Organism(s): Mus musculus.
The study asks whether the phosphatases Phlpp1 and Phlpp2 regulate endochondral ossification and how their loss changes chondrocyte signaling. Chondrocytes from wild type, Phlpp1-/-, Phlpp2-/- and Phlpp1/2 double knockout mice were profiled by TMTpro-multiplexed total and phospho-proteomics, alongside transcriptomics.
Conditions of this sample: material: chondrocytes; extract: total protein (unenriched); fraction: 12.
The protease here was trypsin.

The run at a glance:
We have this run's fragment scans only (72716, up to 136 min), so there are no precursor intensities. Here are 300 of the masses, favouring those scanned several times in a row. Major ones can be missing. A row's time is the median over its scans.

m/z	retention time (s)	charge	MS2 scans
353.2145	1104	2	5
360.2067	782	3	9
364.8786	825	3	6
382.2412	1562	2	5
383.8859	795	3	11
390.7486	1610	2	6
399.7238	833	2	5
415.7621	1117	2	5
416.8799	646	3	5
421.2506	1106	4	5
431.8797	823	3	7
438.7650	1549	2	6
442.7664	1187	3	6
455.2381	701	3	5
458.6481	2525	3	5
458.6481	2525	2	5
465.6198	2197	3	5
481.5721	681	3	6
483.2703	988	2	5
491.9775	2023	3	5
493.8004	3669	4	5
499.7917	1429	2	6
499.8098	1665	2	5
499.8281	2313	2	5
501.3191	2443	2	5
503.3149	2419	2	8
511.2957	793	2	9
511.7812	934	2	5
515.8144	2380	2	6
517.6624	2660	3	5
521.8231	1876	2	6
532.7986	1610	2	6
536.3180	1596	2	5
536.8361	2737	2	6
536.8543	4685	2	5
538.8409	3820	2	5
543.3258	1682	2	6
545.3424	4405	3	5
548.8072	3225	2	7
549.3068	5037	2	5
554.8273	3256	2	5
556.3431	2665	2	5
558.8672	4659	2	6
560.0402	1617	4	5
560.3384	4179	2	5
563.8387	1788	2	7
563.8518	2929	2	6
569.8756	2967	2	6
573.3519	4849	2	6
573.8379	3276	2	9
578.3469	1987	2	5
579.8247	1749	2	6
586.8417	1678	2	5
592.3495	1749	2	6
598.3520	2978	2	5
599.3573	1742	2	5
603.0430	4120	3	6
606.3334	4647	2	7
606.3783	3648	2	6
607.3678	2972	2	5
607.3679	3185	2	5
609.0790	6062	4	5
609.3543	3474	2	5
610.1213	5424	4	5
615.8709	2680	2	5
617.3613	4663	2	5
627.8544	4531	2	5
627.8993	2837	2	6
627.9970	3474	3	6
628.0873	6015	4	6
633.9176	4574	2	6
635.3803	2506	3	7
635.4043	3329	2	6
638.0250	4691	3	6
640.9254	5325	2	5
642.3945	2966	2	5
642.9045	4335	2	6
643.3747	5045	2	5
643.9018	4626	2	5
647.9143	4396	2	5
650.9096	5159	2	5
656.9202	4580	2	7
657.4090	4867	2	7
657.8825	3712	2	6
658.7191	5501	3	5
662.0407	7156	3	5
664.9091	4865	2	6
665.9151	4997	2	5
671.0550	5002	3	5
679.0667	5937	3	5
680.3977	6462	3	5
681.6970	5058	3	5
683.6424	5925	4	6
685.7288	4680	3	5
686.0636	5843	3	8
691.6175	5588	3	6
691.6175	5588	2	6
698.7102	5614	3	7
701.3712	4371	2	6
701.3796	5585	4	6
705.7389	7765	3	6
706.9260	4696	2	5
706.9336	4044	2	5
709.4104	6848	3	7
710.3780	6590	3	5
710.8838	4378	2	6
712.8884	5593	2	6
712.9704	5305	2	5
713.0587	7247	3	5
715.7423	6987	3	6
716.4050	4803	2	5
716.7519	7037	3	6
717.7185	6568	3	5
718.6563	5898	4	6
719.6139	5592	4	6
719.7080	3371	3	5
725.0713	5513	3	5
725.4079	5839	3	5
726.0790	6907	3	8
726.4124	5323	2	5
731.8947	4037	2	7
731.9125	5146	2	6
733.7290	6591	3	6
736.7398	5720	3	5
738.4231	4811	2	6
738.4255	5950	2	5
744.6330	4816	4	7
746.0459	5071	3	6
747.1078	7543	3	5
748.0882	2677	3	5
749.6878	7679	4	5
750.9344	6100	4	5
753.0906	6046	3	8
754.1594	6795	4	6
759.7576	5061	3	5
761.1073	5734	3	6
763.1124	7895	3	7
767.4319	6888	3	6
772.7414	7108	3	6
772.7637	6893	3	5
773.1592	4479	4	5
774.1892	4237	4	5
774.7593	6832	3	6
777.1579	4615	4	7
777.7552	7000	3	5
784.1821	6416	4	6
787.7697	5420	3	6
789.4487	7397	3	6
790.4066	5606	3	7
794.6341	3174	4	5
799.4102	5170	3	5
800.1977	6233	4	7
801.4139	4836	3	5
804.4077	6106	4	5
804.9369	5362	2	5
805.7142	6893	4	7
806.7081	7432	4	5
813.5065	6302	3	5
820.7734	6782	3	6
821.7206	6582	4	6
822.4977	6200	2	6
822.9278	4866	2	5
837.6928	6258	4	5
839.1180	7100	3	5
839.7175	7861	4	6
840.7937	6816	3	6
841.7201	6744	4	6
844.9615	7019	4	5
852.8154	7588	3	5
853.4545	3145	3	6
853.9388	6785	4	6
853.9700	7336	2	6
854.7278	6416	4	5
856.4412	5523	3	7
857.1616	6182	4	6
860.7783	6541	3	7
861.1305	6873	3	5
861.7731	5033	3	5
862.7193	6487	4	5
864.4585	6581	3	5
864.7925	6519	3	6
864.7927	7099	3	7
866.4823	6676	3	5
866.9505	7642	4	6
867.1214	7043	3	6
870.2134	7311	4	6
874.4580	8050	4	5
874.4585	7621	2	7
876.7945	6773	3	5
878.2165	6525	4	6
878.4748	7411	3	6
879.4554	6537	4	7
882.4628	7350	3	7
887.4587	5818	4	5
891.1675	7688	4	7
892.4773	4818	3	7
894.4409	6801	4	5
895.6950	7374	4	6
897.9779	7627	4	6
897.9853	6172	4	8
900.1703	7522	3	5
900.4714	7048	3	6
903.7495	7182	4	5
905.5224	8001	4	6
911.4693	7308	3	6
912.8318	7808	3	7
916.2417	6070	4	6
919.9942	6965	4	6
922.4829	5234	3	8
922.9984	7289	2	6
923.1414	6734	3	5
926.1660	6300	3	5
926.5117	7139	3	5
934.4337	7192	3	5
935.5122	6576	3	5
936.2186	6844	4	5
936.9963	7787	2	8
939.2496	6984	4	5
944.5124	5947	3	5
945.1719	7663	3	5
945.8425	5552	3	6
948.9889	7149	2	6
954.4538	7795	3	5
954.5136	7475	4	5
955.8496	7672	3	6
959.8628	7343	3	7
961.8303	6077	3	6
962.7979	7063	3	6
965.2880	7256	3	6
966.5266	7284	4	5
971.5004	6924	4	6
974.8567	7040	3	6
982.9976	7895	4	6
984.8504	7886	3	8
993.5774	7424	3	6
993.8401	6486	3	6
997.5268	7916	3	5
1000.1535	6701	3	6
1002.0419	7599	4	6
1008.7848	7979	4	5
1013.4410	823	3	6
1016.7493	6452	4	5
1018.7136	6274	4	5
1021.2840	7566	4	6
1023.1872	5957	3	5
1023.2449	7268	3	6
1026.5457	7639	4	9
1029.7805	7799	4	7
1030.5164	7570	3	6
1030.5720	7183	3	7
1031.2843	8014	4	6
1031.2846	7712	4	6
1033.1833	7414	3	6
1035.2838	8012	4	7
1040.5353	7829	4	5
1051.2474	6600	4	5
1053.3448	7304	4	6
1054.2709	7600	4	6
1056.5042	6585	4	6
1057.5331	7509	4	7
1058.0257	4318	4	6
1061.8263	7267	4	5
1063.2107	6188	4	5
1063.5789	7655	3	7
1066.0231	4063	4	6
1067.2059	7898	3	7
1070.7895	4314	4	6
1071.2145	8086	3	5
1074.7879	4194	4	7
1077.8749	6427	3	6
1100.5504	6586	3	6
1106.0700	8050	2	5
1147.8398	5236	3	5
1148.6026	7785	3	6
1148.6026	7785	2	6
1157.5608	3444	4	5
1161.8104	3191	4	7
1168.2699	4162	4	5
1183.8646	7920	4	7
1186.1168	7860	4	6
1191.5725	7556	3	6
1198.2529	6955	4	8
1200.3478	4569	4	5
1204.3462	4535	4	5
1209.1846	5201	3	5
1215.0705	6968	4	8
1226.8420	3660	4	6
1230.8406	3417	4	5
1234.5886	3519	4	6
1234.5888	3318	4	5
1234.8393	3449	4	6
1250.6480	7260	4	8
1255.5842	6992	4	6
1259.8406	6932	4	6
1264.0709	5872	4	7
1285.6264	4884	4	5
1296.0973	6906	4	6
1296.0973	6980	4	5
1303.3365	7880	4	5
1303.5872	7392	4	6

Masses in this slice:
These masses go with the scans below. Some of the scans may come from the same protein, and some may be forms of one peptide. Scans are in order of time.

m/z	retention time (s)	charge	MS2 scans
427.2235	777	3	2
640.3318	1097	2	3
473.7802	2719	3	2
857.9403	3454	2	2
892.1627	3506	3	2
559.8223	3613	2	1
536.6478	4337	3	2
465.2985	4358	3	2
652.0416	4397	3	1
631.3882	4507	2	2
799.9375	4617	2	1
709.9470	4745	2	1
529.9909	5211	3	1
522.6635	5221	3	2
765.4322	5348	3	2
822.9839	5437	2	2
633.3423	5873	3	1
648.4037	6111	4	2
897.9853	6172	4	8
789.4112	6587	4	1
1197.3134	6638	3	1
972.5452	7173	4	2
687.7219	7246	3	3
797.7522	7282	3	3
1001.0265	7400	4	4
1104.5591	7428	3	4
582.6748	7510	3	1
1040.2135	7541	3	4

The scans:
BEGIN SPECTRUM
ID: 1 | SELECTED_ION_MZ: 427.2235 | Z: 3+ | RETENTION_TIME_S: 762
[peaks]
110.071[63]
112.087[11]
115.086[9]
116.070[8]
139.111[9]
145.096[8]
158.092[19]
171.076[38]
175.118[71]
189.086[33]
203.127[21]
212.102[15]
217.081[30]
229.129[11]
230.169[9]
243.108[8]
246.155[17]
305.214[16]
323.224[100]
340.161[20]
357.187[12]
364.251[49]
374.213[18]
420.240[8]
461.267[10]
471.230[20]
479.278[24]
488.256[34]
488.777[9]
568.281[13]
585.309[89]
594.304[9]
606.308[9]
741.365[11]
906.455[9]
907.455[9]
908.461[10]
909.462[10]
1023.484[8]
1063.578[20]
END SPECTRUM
Top candidate: [+304.2071]-TDSSPNQAR
Est. probability: 98%
Close rivals: n/a
Peak labels: 585.309 [y5], 175.118 [y1], 488.256 [y4], 340.161 [int PNQ], 471.230 [y4-17], 158.092 [y1-17], 374.213 [y3], 246.155 [y2], 305.214 [cleaved tag], 568.281 [y5-17], 357.187 [y3-17], 229.129 [y2-17], 741.365 [y7-18], 112.087 [imm R-17]

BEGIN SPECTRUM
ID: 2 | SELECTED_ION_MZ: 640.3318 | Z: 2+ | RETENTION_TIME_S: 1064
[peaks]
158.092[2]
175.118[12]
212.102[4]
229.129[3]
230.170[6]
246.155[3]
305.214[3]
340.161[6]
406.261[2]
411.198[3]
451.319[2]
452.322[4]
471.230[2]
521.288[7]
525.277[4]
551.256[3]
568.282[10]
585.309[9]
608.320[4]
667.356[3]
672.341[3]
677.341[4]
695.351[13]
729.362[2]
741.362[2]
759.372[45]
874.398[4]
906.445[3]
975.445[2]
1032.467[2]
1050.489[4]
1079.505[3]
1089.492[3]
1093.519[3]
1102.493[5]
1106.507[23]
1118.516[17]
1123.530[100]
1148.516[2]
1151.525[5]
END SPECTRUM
The same neutral mass as scan 1, at another charge, but 5 min later. Recurring here: that scan's y1, y2 and y5.
Top candidate: [+304.2071]-TDSSPNQAR
Est. probability: 99%
Close rivals: n/a
Peak labels: 759.372 [y7], 695.351 [b4], 175.118 [y1], 568.282 [y5-17], 585.309 [y5], 521.288 [b2], 340.161 [int PNQ], 677.341 [b4-18], 608.320 [b3], 874.398 [y8], 411.198 [int PNQA], 906.445 [b6], 672.341 [y6], 667.356 [a4], 305.214 [cleaved tag], 229.129 [y2-17], 246.155 [y2], 471.230 [y4-17], 158.092 [y1-17], 741.362 [y7-18], 406.261 [b1]

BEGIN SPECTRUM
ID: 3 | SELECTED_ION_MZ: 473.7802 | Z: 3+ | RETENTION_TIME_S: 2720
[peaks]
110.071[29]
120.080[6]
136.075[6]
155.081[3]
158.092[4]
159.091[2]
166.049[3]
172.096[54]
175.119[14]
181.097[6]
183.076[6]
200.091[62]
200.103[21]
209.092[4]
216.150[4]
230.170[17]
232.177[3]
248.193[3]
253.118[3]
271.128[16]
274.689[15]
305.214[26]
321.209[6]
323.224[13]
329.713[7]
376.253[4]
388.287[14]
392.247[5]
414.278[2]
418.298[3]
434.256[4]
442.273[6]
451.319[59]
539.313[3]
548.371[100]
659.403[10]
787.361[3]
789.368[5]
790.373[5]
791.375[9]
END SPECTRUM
Top candidate: unassigned

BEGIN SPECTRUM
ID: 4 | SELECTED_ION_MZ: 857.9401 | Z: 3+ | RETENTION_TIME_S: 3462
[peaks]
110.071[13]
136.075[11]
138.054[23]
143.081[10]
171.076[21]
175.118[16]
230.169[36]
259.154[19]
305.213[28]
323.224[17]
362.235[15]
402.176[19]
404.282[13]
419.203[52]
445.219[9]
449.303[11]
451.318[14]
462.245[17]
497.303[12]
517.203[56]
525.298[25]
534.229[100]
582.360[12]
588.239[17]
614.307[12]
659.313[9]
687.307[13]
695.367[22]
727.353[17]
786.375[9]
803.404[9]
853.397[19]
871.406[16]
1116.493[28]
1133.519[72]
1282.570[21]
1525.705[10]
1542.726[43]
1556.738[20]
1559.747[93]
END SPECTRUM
Top candidate: no confident match

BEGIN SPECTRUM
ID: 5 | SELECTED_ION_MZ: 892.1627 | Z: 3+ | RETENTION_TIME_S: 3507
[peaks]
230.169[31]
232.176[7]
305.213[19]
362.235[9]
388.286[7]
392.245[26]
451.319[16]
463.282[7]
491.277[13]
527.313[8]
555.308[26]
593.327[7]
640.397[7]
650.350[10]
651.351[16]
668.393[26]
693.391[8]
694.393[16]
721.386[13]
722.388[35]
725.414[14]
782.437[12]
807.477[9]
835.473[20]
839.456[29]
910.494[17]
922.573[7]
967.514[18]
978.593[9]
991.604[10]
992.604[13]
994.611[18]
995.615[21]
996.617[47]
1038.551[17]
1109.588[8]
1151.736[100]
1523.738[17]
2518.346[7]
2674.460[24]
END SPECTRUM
Top candidate: [+304.2071]-SYLGGGAGAAGGGGADPGNK[+304.2071]K[+304.2071]
Est. probability: 99%
Close rivals: n/a
Peak labels: 1151.736 [y5], 839.456 [b6], 392.245 [b1], 668.393 [b3], 555.308 [b2], 2674.460 [precursor], 305.213 [cleaved tag], 967.514 [b8], 1523.738 [b16], 910.494 [b7], 1038.551 [b9], 451.319 [y1], 725.414 [b4], 782.437 [b5], 527.313 [a2], 1109.588 [b10], 640.397 [a3]

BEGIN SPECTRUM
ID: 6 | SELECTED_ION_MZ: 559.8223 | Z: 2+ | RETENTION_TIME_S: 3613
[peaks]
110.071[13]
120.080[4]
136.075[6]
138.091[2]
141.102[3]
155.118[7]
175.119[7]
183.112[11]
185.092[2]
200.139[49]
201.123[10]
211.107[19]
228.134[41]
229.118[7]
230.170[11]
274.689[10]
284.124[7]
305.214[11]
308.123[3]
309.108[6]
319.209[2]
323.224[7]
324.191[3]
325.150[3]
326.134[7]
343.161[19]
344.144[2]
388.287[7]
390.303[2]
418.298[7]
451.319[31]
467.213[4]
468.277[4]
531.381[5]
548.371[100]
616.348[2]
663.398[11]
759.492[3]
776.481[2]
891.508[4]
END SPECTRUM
Top candidate: NLDIDPK[+304.2071]
Est. probability: 99%
Close rivals: n/a
Peak labels: 548.371 [y2], 200.139 [a2], 228.134 [b2], 451.319 [y1], 211.107 [b2-17], 343.161 [b3], 663.398 [y3], 305.214 [cleaved tag], 201.123 [int LD-28], 326.134 [b3-17], 229.118 [int LD], 891.508 [y5], 325.150 [b3-18], 776.481 [y4], 344.144 [int DID]

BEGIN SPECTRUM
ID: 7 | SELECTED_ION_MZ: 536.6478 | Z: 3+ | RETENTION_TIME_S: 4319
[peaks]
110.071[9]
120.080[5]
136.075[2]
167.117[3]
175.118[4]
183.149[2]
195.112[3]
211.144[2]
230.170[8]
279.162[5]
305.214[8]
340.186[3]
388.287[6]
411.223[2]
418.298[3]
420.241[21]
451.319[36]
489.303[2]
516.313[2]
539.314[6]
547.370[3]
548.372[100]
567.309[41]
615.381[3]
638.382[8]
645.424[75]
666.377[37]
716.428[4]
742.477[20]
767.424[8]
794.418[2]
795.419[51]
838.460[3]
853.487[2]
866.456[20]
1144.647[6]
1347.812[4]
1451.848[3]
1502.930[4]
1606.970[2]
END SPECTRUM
Top candidate: [+304.2071]-DFVEAPPPK[+304.2071]
Est. probability: 99%
Close rivals: n/a
Peak labels: 548.372 [y2], 645.424 [y3], 795.419 [b4], 567.309 [b2], 666.377 [b3], 451.319 [y1], 420.241 [b1], 866.456 [b5], 742.477 [y4], 305.214 [cleaved tag], 638.382 [a3], 767.424 [a4], 539.314 [a2], 120.080 [imm F], 838.460 [a5], 195.112 [int PP], 167.117 [int PP-28]

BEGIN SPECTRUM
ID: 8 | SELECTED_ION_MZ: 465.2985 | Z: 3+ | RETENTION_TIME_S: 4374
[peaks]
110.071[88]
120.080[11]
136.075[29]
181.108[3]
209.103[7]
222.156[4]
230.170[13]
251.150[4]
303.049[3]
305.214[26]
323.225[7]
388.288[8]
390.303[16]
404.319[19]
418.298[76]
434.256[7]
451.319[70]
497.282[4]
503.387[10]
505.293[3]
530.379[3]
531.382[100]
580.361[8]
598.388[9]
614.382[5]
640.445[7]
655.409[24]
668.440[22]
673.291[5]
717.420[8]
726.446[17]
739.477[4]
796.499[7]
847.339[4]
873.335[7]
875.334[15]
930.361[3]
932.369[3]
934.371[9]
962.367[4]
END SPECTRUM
Top candidate: [+304.2071]-LLHAGFK[+304.2071]
Est. probability: 90%
Close rivals: [+304.2071]-ILHAGFK[+304.2071] 5%
Peak labels (best match): 531.382 [b2], 110.071 [imm H], 418.298 [b1], 451.319 [y1], 305.214 [cleaved tag], 655.409 [y3], 668.440 [b3], 726.446 [y4], 390.303 [a1], 120.080 [imm F], 503.387 [a2], 598.388 [y2], 640.445 [a3], 209.103 [int HA], 796.499 [b5], 739.477 [b4], 251.150 [int LH], 181.108 [int HA-28]

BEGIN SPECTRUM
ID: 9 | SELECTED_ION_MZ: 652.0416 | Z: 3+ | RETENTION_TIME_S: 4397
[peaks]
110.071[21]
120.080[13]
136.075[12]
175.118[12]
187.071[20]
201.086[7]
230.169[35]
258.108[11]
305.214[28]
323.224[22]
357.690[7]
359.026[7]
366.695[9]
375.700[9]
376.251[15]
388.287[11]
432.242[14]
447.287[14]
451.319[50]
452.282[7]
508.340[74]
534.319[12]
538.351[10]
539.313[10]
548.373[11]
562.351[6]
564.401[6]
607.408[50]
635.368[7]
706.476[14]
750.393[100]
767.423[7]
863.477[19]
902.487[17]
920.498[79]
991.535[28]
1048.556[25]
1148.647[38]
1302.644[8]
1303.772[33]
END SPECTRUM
Top candidate: [+304.2071]-AASTDLGAGEAVVGK[+304.2071]
Est. probability: 99%
Close rivals: n/a
Peak labels: 750.393 [b5], 920.498 [b7], 508.340 [y2], 451.319 [y1], 607.408 [y3], 305.214 [cleaved tag], 991.535 [b8], 1048.556 [b9], 187.071 [int GE], 863.477 [b6], 902.487 [b7-18], 376.251 [b1], 706.476 [y4], 447.287 [b2], 534.319 [b3], 258.108 [int AGE], 635.368 [b4], 201.086 [int EA]

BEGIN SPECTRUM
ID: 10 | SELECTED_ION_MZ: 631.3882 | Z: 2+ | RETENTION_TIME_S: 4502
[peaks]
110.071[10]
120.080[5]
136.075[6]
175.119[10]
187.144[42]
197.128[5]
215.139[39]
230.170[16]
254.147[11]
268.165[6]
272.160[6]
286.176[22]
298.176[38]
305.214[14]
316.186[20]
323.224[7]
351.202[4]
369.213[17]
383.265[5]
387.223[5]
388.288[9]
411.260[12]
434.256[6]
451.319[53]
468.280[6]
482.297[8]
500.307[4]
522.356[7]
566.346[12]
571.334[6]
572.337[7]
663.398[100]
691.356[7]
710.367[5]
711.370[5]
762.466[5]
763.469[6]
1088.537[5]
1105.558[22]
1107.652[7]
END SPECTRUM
Top candidate: TITIAVPDK[+304.2071]
Est. probability: 99%
Close rivals: n/a
Peak labels: 663.398 [y3], 451.319 [y1], 187.144 [a2], 215.139 [b2], 298.176 [b3-18], 286.176 [int TIA], 316.186 [b3], 305.214 [cleaved tag], 566.346 [y2], 411.260 [b4-18], 482.297 [b5-18], 268.165 [int AVP], 197.128 [b2-18], 762.466 [y4], 500.307 [b5]

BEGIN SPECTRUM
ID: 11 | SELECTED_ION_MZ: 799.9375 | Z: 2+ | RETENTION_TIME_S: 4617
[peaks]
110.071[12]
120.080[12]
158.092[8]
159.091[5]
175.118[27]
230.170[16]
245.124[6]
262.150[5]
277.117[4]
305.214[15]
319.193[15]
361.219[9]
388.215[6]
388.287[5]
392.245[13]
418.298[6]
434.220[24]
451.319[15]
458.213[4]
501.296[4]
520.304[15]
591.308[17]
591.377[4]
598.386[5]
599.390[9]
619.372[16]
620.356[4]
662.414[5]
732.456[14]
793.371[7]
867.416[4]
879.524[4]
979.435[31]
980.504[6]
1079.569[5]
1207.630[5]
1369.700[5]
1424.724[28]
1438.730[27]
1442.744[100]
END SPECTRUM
Top candidate: [+304.2071]-SQVLFETEVSR
Est. probability: 99%
Close rivals: n/a
Peak labels: 175.118 [y1], 591.308 [y5], 619.372 [b3], 305.214 [cleaved tag], 520.304 [b2], 732.456 [b4], 392.245 [b1], 120.080 [imm F], 361.219 [y3], 158.092 [y1-17], 245.124 [y2-17], 980.504 [y8], 262.150 [y2], 1207.630 [y10], 1079.569 [y9], 867.416 [y7], 591.377 [a3], 879.524 [b5]

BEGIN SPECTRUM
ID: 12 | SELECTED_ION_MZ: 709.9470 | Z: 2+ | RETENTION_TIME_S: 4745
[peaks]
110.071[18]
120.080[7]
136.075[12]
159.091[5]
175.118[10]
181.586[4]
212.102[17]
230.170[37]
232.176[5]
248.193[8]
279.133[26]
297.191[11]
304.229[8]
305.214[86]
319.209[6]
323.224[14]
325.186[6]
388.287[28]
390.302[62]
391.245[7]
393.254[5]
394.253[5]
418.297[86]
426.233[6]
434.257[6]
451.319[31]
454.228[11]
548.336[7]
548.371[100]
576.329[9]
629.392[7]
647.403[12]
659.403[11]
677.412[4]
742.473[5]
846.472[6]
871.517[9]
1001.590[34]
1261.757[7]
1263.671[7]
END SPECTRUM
Top candidate: [+304.2071]-LPGGLEPK[+304.2071]
Est. probability: 99%
Close rivals: n/a
Peak labels: 548.371 [y2], 418.297 [b1], 305.214 [cleaved tag], 390.302 [a1], 1001.590 [y7], 451.319 [y1], 212.102 [int PGG], 454.228 [int PGGLE], 659.403 [y3-18], 871.517 [b6], 629.392 [b4], 325.186 [int PGGL], 742.473 [b5], 677.412 [y3]

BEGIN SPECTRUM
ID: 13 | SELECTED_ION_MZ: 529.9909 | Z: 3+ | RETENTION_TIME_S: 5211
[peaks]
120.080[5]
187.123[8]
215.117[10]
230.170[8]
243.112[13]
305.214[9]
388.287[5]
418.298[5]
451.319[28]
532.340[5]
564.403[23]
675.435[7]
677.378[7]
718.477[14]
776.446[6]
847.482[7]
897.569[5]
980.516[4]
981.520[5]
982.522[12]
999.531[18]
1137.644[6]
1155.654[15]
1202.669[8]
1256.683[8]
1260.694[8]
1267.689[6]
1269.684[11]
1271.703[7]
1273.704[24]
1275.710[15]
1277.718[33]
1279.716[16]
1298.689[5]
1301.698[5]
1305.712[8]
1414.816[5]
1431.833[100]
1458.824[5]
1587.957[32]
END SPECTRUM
Top candidate: none found

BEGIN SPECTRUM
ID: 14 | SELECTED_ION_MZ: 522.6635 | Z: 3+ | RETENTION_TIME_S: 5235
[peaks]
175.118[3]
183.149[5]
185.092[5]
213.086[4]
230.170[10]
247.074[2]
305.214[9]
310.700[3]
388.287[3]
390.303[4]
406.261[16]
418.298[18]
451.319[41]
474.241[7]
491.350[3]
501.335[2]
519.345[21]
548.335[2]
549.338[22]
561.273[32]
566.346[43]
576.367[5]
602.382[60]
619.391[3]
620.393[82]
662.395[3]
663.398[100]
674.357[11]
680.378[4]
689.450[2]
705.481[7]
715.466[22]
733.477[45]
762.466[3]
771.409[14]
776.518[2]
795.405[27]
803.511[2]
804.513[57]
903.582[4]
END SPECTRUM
Compared with scan 10, the neutral mass is about 304.21 Da heavier. Shared peaks include scan 10's y1, y2, y3 and y4. Shifted by that mass: that scan's b2 to 519.345, b3 to 620.393, b5 to 804.513.
Top candidate: [+304.2071]-TITIAVPDK[+304.2071]
Est. probability: 99%
Close rivals: n/a
Peak labels: 663.398 [y3], 620.393 [b3], 602.382 [b3-18], 804.513 [b5], 733.477 [b4], 566.346 [y2], 451.319 [y1], 715.466 [b4-18], 519.345 [b2], 406.261 [b1], 305.214 [cleaved tag], 705.481 [a4], 185.092 [int PD-28], 213.086 [int PD], 903.582 [b6], 491.350 [a2], 762.466 [y4], 776.518 [a5], 548.335 [y2-18], 501.335 [b2-18]

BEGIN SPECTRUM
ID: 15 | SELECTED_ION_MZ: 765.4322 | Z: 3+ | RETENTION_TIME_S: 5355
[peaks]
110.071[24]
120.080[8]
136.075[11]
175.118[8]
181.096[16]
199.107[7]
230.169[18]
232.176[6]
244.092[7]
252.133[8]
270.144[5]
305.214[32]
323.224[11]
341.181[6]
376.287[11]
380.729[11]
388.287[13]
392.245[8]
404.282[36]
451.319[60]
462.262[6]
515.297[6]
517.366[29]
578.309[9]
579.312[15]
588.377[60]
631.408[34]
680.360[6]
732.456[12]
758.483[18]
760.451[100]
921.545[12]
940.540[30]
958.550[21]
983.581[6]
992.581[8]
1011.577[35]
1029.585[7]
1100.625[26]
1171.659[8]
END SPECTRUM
Top candidate: [+304.2071]-VINEPTAAAMAYGLHK[+304.2071]
Est. probability: 99%
Close rivals: n/a
Peak labels: 760.451 [b4], 451.319 [y1], 588.377 [y2], 404.282 [b1], 1011.577 [b7-18], 631.408 [b3], 305.214 [cleaved tag], 940.540 [b6-18], 517.366 [b2], 1100.625 [b8], 110.071 [imm H], 958.550 [b6], 758.483 [y4], 181.096 [int PT-18], 732.456 [a4], 921.545 [y5], 376.287 [a1], 136.075 [imm Y], 252.133 [int PTA-18], 1171.659 [b9], 992.581 [y6], 1029.585 [b7], 199.107 [int PT], 244.092 [int NE], 341.181 [int PTAA], 270.144 [int PTA]

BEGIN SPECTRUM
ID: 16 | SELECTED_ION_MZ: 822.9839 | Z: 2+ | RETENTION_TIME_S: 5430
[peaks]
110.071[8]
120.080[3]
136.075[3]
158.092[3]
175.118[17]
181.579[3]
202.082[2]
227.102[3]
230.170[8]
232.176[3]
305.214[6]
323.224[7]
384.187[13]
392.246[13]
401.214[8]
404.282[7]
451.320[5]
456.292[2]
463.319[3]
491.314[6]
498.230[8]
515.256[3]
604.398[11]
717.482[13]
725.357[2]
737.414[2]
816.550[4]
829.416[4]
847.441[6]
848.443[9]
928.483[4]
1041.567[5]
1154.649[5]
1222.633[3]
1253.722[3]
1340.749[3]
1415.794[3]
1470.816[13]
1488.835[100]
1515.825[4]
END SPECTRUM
Top candidate: [+304.2071]-SVLLVSNLNPER
Est. probability: 99%
Close rivals: n/a
Peak labels: 175.118 [y1], 384.187 [y3-17], 717.482 [b4], 392.246 [b1], 604.398 [b3], 498.230 [y4-17], 401.214 [y3], 305.214 [cleaved tag], 491.314 [b2], 1154.649 [y10], 1041.567 [y9], 816.550 [b5], 928.483 [y8], 829.416 [y7], 463.319 [a2], 158.092 [y1-17], 1253.722 [y11], 515.256 [y4], 725.357 [y6-17]

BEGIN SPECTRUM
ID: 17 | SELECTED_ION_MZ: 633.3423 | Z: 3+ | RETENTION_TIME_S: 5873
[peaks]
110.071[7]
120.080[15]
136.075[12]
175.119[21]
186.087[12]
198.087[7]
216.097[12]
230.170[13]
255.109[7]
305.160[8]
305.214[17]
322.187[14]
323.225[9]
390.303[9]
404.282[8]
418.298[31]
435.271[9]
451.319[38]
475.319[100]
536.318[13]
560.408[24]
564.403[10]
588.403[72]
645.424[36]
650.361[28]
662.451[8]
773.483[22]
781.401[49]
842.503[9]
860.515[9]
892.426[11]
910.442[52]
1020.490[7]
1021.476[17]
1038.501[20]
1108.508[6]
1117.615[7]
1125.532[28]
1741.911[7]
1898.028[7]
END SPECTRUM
Top candidate: [+304.2071]-LGIGQSQEMNTLFR
Est. probability: 99%
Close rivals: n/a
Peak labels: 475.319 [b2], 588.403 [b3], 910.442 [y7], 781.401 [y6], 645.424 [b4], 418.298 [b1], 650.361 [y5], 1125.532 [y9], 560.408 [a3], 773.483 [b5], 175.119 [y1], 1038.501 [y8], 305.214 [cleaved tag], 1021.476 [y8-17], 120.080 [imm F], 322.187 [y2], 536.318 [y4], 216.097 [int QS], 186.087 [int GQ], 892.426 [y7-18], 842.503 [b6-18], 390.303 [a1], 860.515 [b6], 435.271 [y3], 305.160 [y2-17], 198.087 [int QS-18], 1020.490 [y8-18], 1117.615 [b8], 1108.508 [y9-17]

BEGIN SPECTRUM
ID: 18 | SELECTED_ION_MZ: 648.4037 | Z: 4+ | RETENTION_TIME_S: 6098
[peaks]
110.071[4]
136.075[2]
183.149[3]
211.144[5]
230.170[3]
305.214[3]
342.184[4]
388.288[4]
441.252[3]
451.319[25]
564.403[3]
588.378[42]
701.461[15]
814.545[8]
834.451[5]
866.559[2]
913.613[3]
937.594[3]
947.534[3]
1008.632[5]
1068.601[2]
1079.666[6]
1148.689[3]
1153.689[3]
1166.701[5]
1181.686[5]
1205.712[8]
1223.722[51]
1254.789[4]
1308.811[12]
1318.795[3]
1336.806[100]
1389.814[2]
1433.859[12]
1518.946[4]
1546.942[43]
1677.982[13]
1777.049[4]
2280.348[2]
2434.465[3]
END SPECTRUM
Top candidate: [+304.2071]-K[+304.2071]EAAASGLPLMVIIHK[+304.2071]
Est. probability: 99%
Close rivals: n/a
Peak labels: 1336.806 [b8], 1223.722 [b7], 1546.942 [b10], 588.378 [y2], 451.319 [y1], 701.461 [y3], 1677.982 [b11], 1308.811 [a8], 1433.859 [b9], 814.545 [y4], 1205.712 [b7-18], 1079.666 [b5], 211.144 [int LP], 1166.701 [b6], 1008.632 [b4], 342.184 [int PLM], 1518.946 [a10], 1777.049 [b12], 110.071 [imm H], 1254.789 [y8], 913.613 [y5], 937.594 [b3], 183.149 [int LP-28], 1148.689 [b6-18], 305.214 [cleaved tag], 441.252 [int PLMV], 1318.795 [b8-18], 866.559 [b2]

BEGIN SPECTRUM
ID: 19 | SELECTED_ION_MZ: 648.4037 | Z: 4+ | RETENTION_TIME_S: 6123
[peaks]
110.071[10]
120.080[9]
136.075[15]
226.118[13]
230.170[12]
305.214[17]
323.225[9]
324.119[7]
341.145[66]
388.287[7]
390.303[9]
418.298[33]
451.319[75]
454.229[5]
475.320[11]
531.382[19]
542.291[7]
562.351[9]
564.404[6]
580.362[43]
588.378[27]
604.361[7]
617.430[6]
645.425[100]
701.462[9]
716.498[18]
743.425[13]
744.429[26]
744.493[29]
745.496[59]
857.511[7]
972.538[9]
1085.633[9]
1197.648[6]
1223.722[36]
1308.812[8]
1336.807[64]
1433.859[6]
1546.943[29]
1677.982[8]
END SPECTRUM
Same precursor as scan 18 and at about the same time. Shared peaks include scan 18's b7, b8, b9, b10, b11, y1, y2 and y3.
Top candidate: [+304.2071]-K[+304.2071]EAAASGLPLMVIIHK[+304.2071]
Est. probability: 99%
Close rivals: n/a
Peak labels: 451.319 [y1], 1336.807 [b8], 1223.722 [b7], 1546.943 [b10], 588.378 [y2], 305.214 [cleaved tag], 110.071 [imm H], 701.462 [y3], 1308.812 [a8], 1677.982 [b11], 1433.859 [b9]

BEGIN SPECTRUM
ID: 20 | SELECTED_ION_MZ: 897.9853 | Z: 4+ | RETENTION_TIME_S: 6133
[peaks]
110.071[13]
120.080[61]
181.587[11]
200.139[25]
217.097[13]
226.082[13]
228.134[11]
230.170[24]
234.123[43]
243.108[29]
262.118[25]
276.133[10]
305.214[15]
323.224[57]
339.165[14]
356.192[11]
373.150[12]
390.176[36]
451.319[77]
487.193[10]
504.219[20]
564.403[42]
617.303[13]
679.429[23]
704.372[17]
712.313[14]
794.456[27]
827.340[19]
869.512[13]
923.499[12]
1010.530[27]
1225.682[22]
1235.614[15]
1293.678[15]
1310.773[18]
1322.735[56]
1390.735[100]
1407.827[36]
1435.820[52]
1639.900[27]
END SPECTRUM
Top candidate: [+304.2071]-NFQNIFPPSATLHLSNIPPSVSEDDLK[+304.2071]
Est. probability: 90%
Close rivals: n/a
Peak labels: 1390.735 [y10], 451.319 [y1], 120.080 [imm F], 564.403 [y2], 390.176 [int FQN], 1010.530 [y6], 794.456 [y4], 679.429 [y3], 305.214 [cleaved tag], 1293.678 [y9], 110.071 [imm H], 923.499 [y5], 356.192 [int QNI]

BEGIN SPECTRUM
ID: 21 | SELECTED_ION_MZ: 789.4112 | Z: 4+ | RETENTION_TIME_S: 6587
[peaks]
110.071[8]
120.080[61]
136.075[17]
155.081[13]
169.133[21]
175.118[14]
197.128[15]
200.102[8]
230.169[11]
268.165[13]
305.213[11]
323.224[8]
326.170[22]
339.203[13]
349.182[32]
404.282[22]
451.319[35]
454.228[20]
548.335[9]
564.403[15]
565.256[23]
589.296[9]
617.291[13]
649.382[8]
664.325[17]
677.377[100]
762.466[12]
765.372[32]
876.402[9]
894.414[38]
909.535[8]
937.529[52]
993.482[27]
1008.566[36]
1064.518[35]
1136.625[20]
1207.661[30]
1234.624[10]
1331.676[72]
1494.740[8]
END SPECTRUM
Top candidate: [+304.2071]-VSGELFAQAPVEQYPGIAVETVTDSSR
Est. probability: 99%
Close rivals: n/a
Peak labels: 677.377 [b4], 1331.676 [y13], 120.080 [imm F], 937.529 [b6], 894.414 [y8], 1008.566 [b7], 1064.518 [y10], 349.182 [y3], 765.372 [y7], 1207.661 [b9], 993.482 [y9], 565.256 [y5], 404.282 [b1], 326.170 [int PVE], 169.133 [int PV-28], 454.228 [int PVEQ], 1136.625 [b8], 664.325 [y6], 136.075 [imm Y], 197.128 [int PV], 175.118 [y1], 268.165 [int APV], 155.081 [int PG], 617.291 [int PVEQY], 339.203 [int PGIA], 305.213 [cleaved tag], 1234.624 [y12], 876.402 [y8-18], 548.335 [b3], 1494.740 [y14], 909.535 [a6], 200.102 [int AQ], 649.382 [a4]

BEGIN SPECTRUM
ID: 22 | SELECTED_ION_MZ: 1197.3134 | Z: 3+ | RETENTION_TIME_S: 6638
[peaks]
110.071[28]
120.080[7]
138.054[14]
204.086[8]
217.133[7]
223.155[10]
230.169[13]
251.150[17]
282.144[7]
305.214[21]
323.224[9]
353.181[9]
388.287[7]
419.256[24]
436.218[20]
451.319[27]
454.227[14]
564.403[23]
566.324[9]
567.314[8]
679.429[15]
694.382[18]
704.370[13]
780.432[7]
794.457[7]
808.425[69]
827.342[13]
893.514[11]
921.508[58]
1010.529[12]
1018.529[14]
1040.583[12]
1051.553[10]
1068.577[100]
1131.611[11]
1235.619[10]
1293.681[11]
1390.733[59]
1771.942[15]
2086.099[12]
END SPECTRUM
Top candidate: [+304.2071]-NFQNIFPPSATLHLSNIPPSVSEDDLK[+304.2071] with an M+1 precursor
Est. probability: 99%
Close rivals: n/a
Peak labels: 1068.577 [b6], 808.425 [b4], 1390.733 [y10], 921.508 [b5], 110.071 [imm H], 451.319 [y1], 419.256 [b1], 564.403 [y2], 305.214 [cleaved tag], 694.382 [b3], 251.150 [int LH], 679.429 [y3], 1771.942 [b13], 454.227 [int PPSAT], 1010.529 [y6], 2086.099 [b16], 1040.583 [a6], 1293.681 [y9], 893.514 [a5], 223.155 [int LH-28], 1051.553 [b6-17], 566.324 [b2], 353.181 [int PPSA], 567.314 [int PPSATL], 780.432 [a4], 120.080 [imm F], 282.144 [int PPS], 794.457 [y4]

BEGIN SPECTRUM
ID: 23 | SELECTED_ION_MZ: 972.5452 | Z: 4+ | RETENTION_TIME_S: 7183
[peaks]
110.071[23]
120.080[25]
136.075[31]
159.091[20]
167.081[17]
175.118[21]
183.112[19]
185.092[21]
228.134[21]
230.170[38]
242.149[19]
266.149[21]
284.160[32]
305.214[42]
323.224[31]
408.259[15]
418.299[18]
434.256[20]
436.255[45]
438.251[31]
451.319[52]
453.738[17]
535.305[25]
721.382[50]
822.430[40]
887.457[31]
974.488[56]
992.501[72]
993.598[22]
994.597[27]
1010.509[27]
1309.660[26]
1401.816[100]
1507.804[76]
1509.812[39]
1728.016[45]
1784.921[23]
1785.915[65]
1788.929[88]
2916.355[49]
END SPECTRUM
Top candidate: [+304.2071]-ETWTTSVAEVQPSVLQVVNLPLVERPVC[+57.0215]K[+304.2071]
Est. probability: 90%
Close rivals: n/a
Peak labels: 1401.816 [y9], 992.501 [b6-18], 451.319 [y1], 721.382 [b3], 1728.016 [y12], 305.214 [cleaved tag], 822.430 [b4], 284.160 [int PSV], 1010.509 [b6], 1309.660 [b9], 535.305 [b2], 266.149 [int PSV-18], 159.091 [imm W], 434.256 [b1]

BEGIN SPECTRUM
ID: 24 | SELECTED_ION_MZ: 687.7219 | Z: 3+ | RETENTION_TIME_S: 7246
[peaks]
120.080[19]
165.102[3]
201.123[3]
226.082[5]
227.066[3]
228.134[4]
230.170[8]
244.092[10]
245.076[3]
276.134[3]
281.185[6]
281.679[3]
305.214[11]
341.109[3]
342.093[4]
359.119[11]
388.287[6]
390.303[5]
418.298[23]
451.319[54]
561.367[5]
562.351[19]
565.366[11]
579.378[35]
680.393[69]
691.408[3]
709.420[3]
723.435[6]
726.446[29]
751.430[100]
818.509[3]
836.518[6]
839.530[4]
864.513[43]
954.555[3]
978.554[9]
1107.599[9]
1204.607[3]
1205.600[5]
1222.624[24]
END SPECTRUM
Top candidate: [+304.2071]-LFDALNEDLFQK[+304.2071]
Est. probability: 99%
Close rivals: n/a
Peak labels: 751.430 [b4], 680.393 [b3], 451.319 [y1], 864.513 [b5], 579.378 [y2], 726.446 [y3], 1222.624 [b8], 418.298 [b1], 120.080 [imm F], 562.351 [y2-17], 565.366 [b2], 359.119 [int NED], 305.214 [cleaved tag], 244.092 [int NE], 978.554 [b6], 1107.599 [b7], 836.518 [a5], 723.435 [a4], 390.303 [a1], 1205.600 [b8-17], 226.082 [int NE-18], 561.367 [y2-18], 228.134 [int LN], 839.530 [y4], 954.555 [y5], 1204.607 [b8-18], 227.066 [int ED-18], 709.420 [y3-17], 341.109 [int NED-18], 281.679 [y2-17(2+)], 245.076 [int ED], 276.134 [int FQ]

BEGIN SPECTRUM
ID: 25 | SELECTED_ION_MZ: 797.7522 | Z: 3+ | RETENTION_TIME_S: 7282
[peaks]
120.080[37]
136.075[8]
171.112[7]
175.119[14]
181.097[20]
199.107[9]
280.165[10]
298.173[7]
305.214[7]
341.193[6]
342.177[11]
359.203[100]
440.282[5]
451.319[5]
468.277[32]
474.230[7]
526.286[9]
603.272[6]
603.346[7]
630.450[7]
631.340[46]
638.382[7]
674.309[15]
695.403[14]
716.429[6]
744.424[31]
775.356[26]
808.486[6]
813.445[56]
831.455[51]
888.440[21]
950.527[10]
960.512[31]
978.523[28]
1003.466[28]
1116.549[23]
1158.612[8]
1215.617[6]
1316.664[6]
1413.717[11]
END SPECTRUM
Top candidate: [+304.2071]-YYISFPTVLDITAEDPSR
Est. probability: 99%
Close rivals: n/a
Peak labels: 359.203 [y3], 813.445 [b4-18], 831.455 [b4], 631.340 [b2], 120.080 [imm F], 468.277 [b1], 744.424 [b3], 960.512 [b5-18], 978.523 [b5], 1003.466 [y9], 775.356 [y7], 1116.549 [y10], 888.440 [y8], 181.097 [int PT-18], 674.309 [y6], 175.119 [y1], 342.177 [y3-17], 1413.717 [y13], 950.527 [a5], 280.165 [int PTV-18], 199.107 [int PT], 526.286 [int PTVLD], 1158.612 [b7-18], 136.075 [imm Y], 474.230 [y4], 171.112 [int PT-28], 305.214 [cleaved tag], 603.346 [a2], 298.173 [int PTV], 1316.664 [y12], 716.429 [a3], 341.193 [y3-18], 1215.617 [y11], 603.272 [y5], 440.282 [a1]

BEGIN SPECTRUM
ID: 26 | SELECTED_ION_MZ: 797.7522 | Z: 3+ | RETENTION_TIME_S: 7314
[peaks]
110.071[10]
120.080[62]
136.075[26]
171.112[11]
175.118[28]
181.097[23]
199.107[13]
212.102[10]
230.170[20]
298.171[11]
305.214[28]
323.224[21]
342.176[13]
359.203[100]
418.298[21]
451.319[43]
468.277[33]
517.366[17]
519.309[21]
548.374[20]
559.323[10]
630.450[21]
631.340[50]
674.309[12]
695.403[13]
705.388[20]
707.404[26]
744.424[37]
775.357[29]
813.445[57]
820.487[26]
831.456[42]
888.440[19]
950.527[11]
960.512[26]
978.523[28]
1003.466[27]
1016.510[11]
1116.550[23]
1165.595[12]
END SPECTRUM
Same precursor as scan 25. The peaks in common include scan 25's b5, y1, y3, y6, y7, y8, y9 and y10.
Top candidate: [+304.2071]-YYISFPTVLDITAEDPSR
Est. probability: 99%
Close rivals: n/a
Peak labels: 359.203 [y3], 120.080 [imm F], 813.445 [b4-18], 631.340 [b2], 831.456 [b4], 744.424 [b3], 468.277 [b1], 775.357 [y7], 175.118 [y1], 305.214 [cleaved tag], 978.523 [b5], 1003.466 [y9], 136.075 [imm Y], 960.512 [b5-18], 1116.550 [y10], 181.097 [int PT-18], 888.440 [y8], 342.176 [y3-17], 199.107 [int PT], 674.309 [y6], 950.527 [a5], 171.112 [int PT-28]

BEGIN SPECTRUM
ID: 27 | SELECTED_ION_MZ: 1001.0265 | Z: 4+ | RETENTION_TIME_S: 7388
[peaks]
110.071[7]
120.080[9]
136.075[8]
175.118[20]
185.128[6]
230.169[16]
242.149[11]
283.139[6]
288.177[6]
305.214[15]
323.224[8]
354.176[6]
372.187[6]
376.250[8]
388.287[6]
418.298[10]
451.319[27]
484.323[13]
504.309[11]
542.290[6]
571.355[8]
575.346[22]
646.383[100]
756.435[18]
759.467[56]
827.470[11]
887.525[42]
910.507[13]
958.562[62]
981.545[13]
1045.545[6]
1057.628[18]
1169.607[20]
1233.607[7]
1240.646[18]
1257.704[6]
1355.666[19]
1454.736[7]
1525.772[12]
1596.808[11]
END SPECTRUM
Top candidate: [+304.2071]-AQAALQAVNSVQSGNLALAASAAAVDAGMAM[+15.9949]AGQSPVLR
Est. probability: 85%
Close rivals: n/a
Peak labels: 646.383 [b4], 958.562 [b7], 759.467 [b5], 887.525 [b6], 575.346 [b3], 1169.607 [y12-64], 175.118 [y1], 1355.666 [y14-64], 756.435 [y7], 1057.628 [b8], 1240.646 [y13-64], 305.214 [cleaved tag], 484.323 [y4], 981.545 [y10-64], 910.507 [y9-64], 1525.772 [y16-64], 242.149 [int LQ], 827.470 [y8], 504.309 [b2], 1596.808 [y17-64], 376.250 [b1], 571.355 [y5], 1454.736 [y15-64], 1233.607 [y12], 1045.545 [y10], 372.187 [int AVNS], 185.128 [int AL]

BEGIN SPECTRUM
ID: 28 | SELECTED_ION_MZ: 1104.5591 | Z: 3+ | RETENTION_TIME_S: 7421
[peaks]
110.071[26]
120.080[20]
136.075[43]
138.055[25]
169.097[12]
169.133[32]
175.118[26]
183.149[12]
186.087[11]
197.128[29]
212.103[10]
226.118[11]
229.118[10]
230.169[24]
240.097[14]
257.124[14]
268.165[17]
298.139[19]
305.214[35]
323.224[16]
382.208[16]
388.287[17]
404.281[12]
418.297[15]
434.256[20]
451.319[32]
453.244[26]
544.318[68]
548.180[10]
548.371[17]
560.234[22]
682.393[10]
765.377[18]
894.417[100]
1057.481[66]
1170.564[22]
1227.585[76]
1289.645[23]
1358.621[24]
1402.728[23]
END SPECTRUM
Top candidate: [+304.2071]-EMAEEYLGMPVANAVISVPAEFDLQQR
Est. probability: 90%
Close rivals: n/a
Peak labels: 894.417 [b5], 1227.585 [b8], 544.318 [y4], 1057.481 [b6], 136.075 [imm Y], 305.214 [cleaved tag], 169.133 [int PV-28], 197.128 [int PV], 453.244 [int PVANA], 175.118 [y1], 1358.621 [b9], 1402.728 [y12], 1289.645 [y11], 1170.564 [b7], 560.234 [int PAEFD], 120.080 [imm F], 434.256 [b1], 298.139 [int PAE], 765.377 [b4], 268.165 [int PVA], 382.208 [int PVAN], 257.124 [int QQ], 169.097 [int PA], 186.087 [int AN], 229.118 [int DL]

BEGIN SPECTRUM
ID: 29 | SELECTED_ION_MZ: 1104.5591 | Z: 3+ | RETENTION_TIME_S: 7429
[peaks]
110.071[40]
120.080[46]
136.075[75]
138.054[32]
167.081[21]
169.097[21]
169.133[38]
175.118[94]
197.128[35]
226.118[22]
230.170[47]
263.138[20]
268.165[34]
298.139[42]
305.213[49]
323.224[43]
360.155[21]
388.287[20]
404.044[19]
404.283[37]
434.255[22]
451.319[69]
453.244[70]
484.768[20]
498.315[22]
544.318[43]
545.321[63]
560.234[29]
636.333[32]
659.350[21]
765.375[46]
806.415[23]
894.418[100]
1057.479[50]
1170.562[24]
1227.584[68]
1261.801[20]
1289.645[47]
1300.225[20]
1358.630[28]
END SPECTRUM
The same precursor as scan 28 and at about the same time. Shared peaks include scan 28's b5, b6, b7, b8, b9, y1, y4 and y11.
Top candidate: [+304.2071]-EMAEEYLGMPVANAVISVPAEFDLQQR
Est. probability: 99%
Close rivals: n/a
Peak labels: 894.418 [b5], 175.118 [y1], 136.075 [imm Y], 453.244 [int PVANA], 1227.584 [b8], 1057.479 [b6], 305.213 [cleaved tag], 1289.645 [y11], 765.375 [b4], 120.080 [imm F], 544.318 [y4], 298.139 [int PAE], 169.133 [int PV-28], 197.128 [int PV], 268.165 [int PVA], 636.333 [b3], 560.234 [int PAEFD], 1358.630 [b9], 1170.562 [b7], 806.415 [y6], 434.255 [b1], 169.097 [int PA], 659.350 [y5]

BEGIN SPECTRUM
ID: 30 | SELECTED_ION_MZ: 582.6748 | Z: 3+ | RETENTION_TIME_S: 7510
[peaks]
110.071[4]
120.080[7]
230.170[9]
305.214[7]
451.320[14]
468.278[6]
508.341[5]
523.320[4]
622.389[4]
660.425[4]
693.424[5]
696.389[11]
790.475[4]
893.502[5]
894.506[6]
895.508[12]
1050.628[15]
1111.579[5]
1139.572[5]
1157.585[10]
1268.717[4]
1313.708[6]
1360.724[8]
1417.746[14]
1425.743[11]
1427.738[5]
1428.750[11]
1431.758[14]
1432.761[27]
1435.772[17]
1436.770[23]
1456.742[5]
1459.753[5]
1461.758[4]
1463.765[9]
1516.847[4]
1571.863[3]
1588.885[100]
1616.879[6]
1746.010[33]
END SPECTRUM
Top candidate: no reliable match

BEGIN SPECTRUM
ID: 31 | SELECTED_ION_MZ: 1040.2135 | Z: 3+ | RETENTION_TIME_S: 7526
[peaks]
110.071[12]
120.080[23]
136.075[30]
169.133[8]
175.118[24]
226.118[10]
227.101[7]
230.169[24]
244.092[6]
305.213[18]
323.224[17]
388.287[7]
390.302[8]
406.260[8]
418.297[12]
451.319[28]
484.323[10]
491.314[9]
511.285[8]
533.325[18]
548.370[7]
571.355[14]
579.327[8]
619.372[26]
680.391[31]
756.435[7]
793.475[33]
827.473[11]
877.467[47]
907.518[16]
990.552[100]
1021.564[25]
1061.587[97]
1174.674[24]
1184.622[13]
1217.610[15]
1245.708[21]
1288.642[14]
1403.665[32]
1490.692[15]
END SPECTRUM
Compared with scan 27, this peptide measures about 882.46 Da lighter. Shared peaks include scan 27's y1, y4, y5, y7 and y8.
Top candidate: [+304.2071]-SVQSGNLALAASAAAVDAGMAMAGQSPVLR
Est. probability: 99%
Close rivals: n/a
Peak labels: 990.552 [b7], 1061.587 [b8], 877.467 [b6], 1403.665 [y14], 619.372 [b3], 175.118 [y1], 1174.674 [b9], 1245.708 [b10], 305.213 [cleaved tag], 1217.610 [y12], 571.355 [y5], 1288.642 [y13], 827.473 [y8], 484.323 [y4], 491.314 [b2], 756.435 [y7], 244.092 [int DAG]

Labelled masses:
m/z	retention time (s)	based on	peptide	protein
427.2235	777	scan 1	[+304.2071]-TDSSPNQAR	Ptbp1
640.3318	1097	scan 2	[+304.2071]-TDSSPNQAR	Ptbp1
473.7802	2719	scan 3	not assigned	-
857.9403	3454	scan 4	not assigned	-
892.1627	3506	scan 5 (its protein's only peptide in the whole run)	[+304.2071]-SYLGGGAGAAGGGGADPGNK[+304.2071]K[+304.2071]	Yy1 (rests on one peptide)
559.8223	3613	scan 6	NLDIDPK[+304.2071]	Larp1
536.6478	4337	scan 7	[+304.2071]-DFVEAPPPK[+304.2071]	Larp1
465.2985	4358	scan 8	[+304.2071]-LLHAGFK[+304.2071]	F2 of Bos taurus, a contaminant
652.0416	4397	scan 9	[+304.2071]-AASTDLGAGEAVVGK[+304.2071]	R3hdm1
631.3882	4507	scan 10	TITIAVPDK[+304.2071]	Lamp2
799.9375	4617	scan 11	[+304.2071]-SQVLFETEVSR	Hspa13
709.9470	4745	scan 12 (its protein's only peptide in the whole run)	[+304.2071]-LPGGLEPK[+304.2071]	Igfbp4 (rests on one peptide)
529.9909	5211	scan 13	not assigned	-
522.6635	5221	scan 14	[+304.2071]-TITIAVPDK[+304.2071]	Lamp2
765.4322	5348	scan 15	[+304.2071]-VINEPTAAAMAYGLHK[+304.2071]	Hspa13
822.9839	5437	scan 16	[+304.2071]-SVLLVSNLNPER	Ptbp1
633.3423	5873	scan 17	[+304.2071]-LGIGQSQEMNTLFR	Larp1
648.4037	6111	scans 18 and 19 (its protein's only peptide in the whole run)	[+304.2071]-K[+304.2071]EAAASGLPLMVIIHK[+304.2071]	Txndc12 (rests on one peptide)
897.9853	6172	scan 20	[+304.2071]-NFQNIFPPSATLHLSNIPPSVSEDDLK[+304.2071]	Ptbp1
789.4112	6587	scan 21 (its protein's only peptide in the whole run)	[+304.2071]-VSGELFAQAPVEQYPGIAVETVTDSSR	Necap1 (rests on one peptide)
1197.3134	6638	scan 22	[+304.2071]-NFQNIFPPSATLHLSNIPPSVSEDDLK[+304.2071] with an M+1 precursor	Ptbp1
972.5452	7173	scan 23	[+304.2071]-ETWTTSVAEVQPSVLQVVNLPLVERPVC[+57.0215]K[+304.2071]	F2 of Bos taurus, a contaminant
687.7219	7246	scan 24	[+304.2071]-LFDALNEDLFQK[+304.2071]	Hspa13
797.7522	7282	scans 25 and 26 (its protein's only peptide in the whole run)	[+304.2071]-YYISFPTVLDITAEDPSR	Hat1 (rests on one peptide)
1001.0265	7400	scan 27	[+304.2071]-AQAALQAVNSVQSGNLALAASAAAVDAGMAM[+15.9949]AGQSPVLR	Ptbp1
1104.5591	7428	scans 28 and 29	[+304.2071]-EMAEEYLGMPVANAVISVPAEFDLQQR	Hspa13
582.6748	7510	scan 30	not assigned	-
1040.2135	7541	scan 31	[+304.2071]-SVQSGNLALAASAAAVDAGMAMAGQSPVLR	Ptbp1

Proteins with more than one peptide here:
- Scans 1, 2, 16, 20, 22, 27 and 31: 5 peptides of Polypyrimidine tract-binding protein 1 (Ptbp1, P17225). These scans cover residues 137-184, 361-372 and 469-495 of its 555 residues.
- Scans 6, 7 and 17: 3 peptides of La-related protein 1 (Larp1, Q6ZQ58). These scans cover residues 90-98, 881-894 and 981-987 of its 1072 residues.
- Scans 8 and 23: 2 peptides of Prothrombin (F2, P00735, Bos taurus), a common contaminant. These scans cover residues 495-501 and 512-540 of its 625 residues.
- Scans 11, 15, 24, 28 and 29: 4 peptides of Heat shock 70 kDa protein 13 (Hspa13, Q8BM72). These scans cover residues 157-183, 200-215, 357-367 and 369-380 of its 471 residues.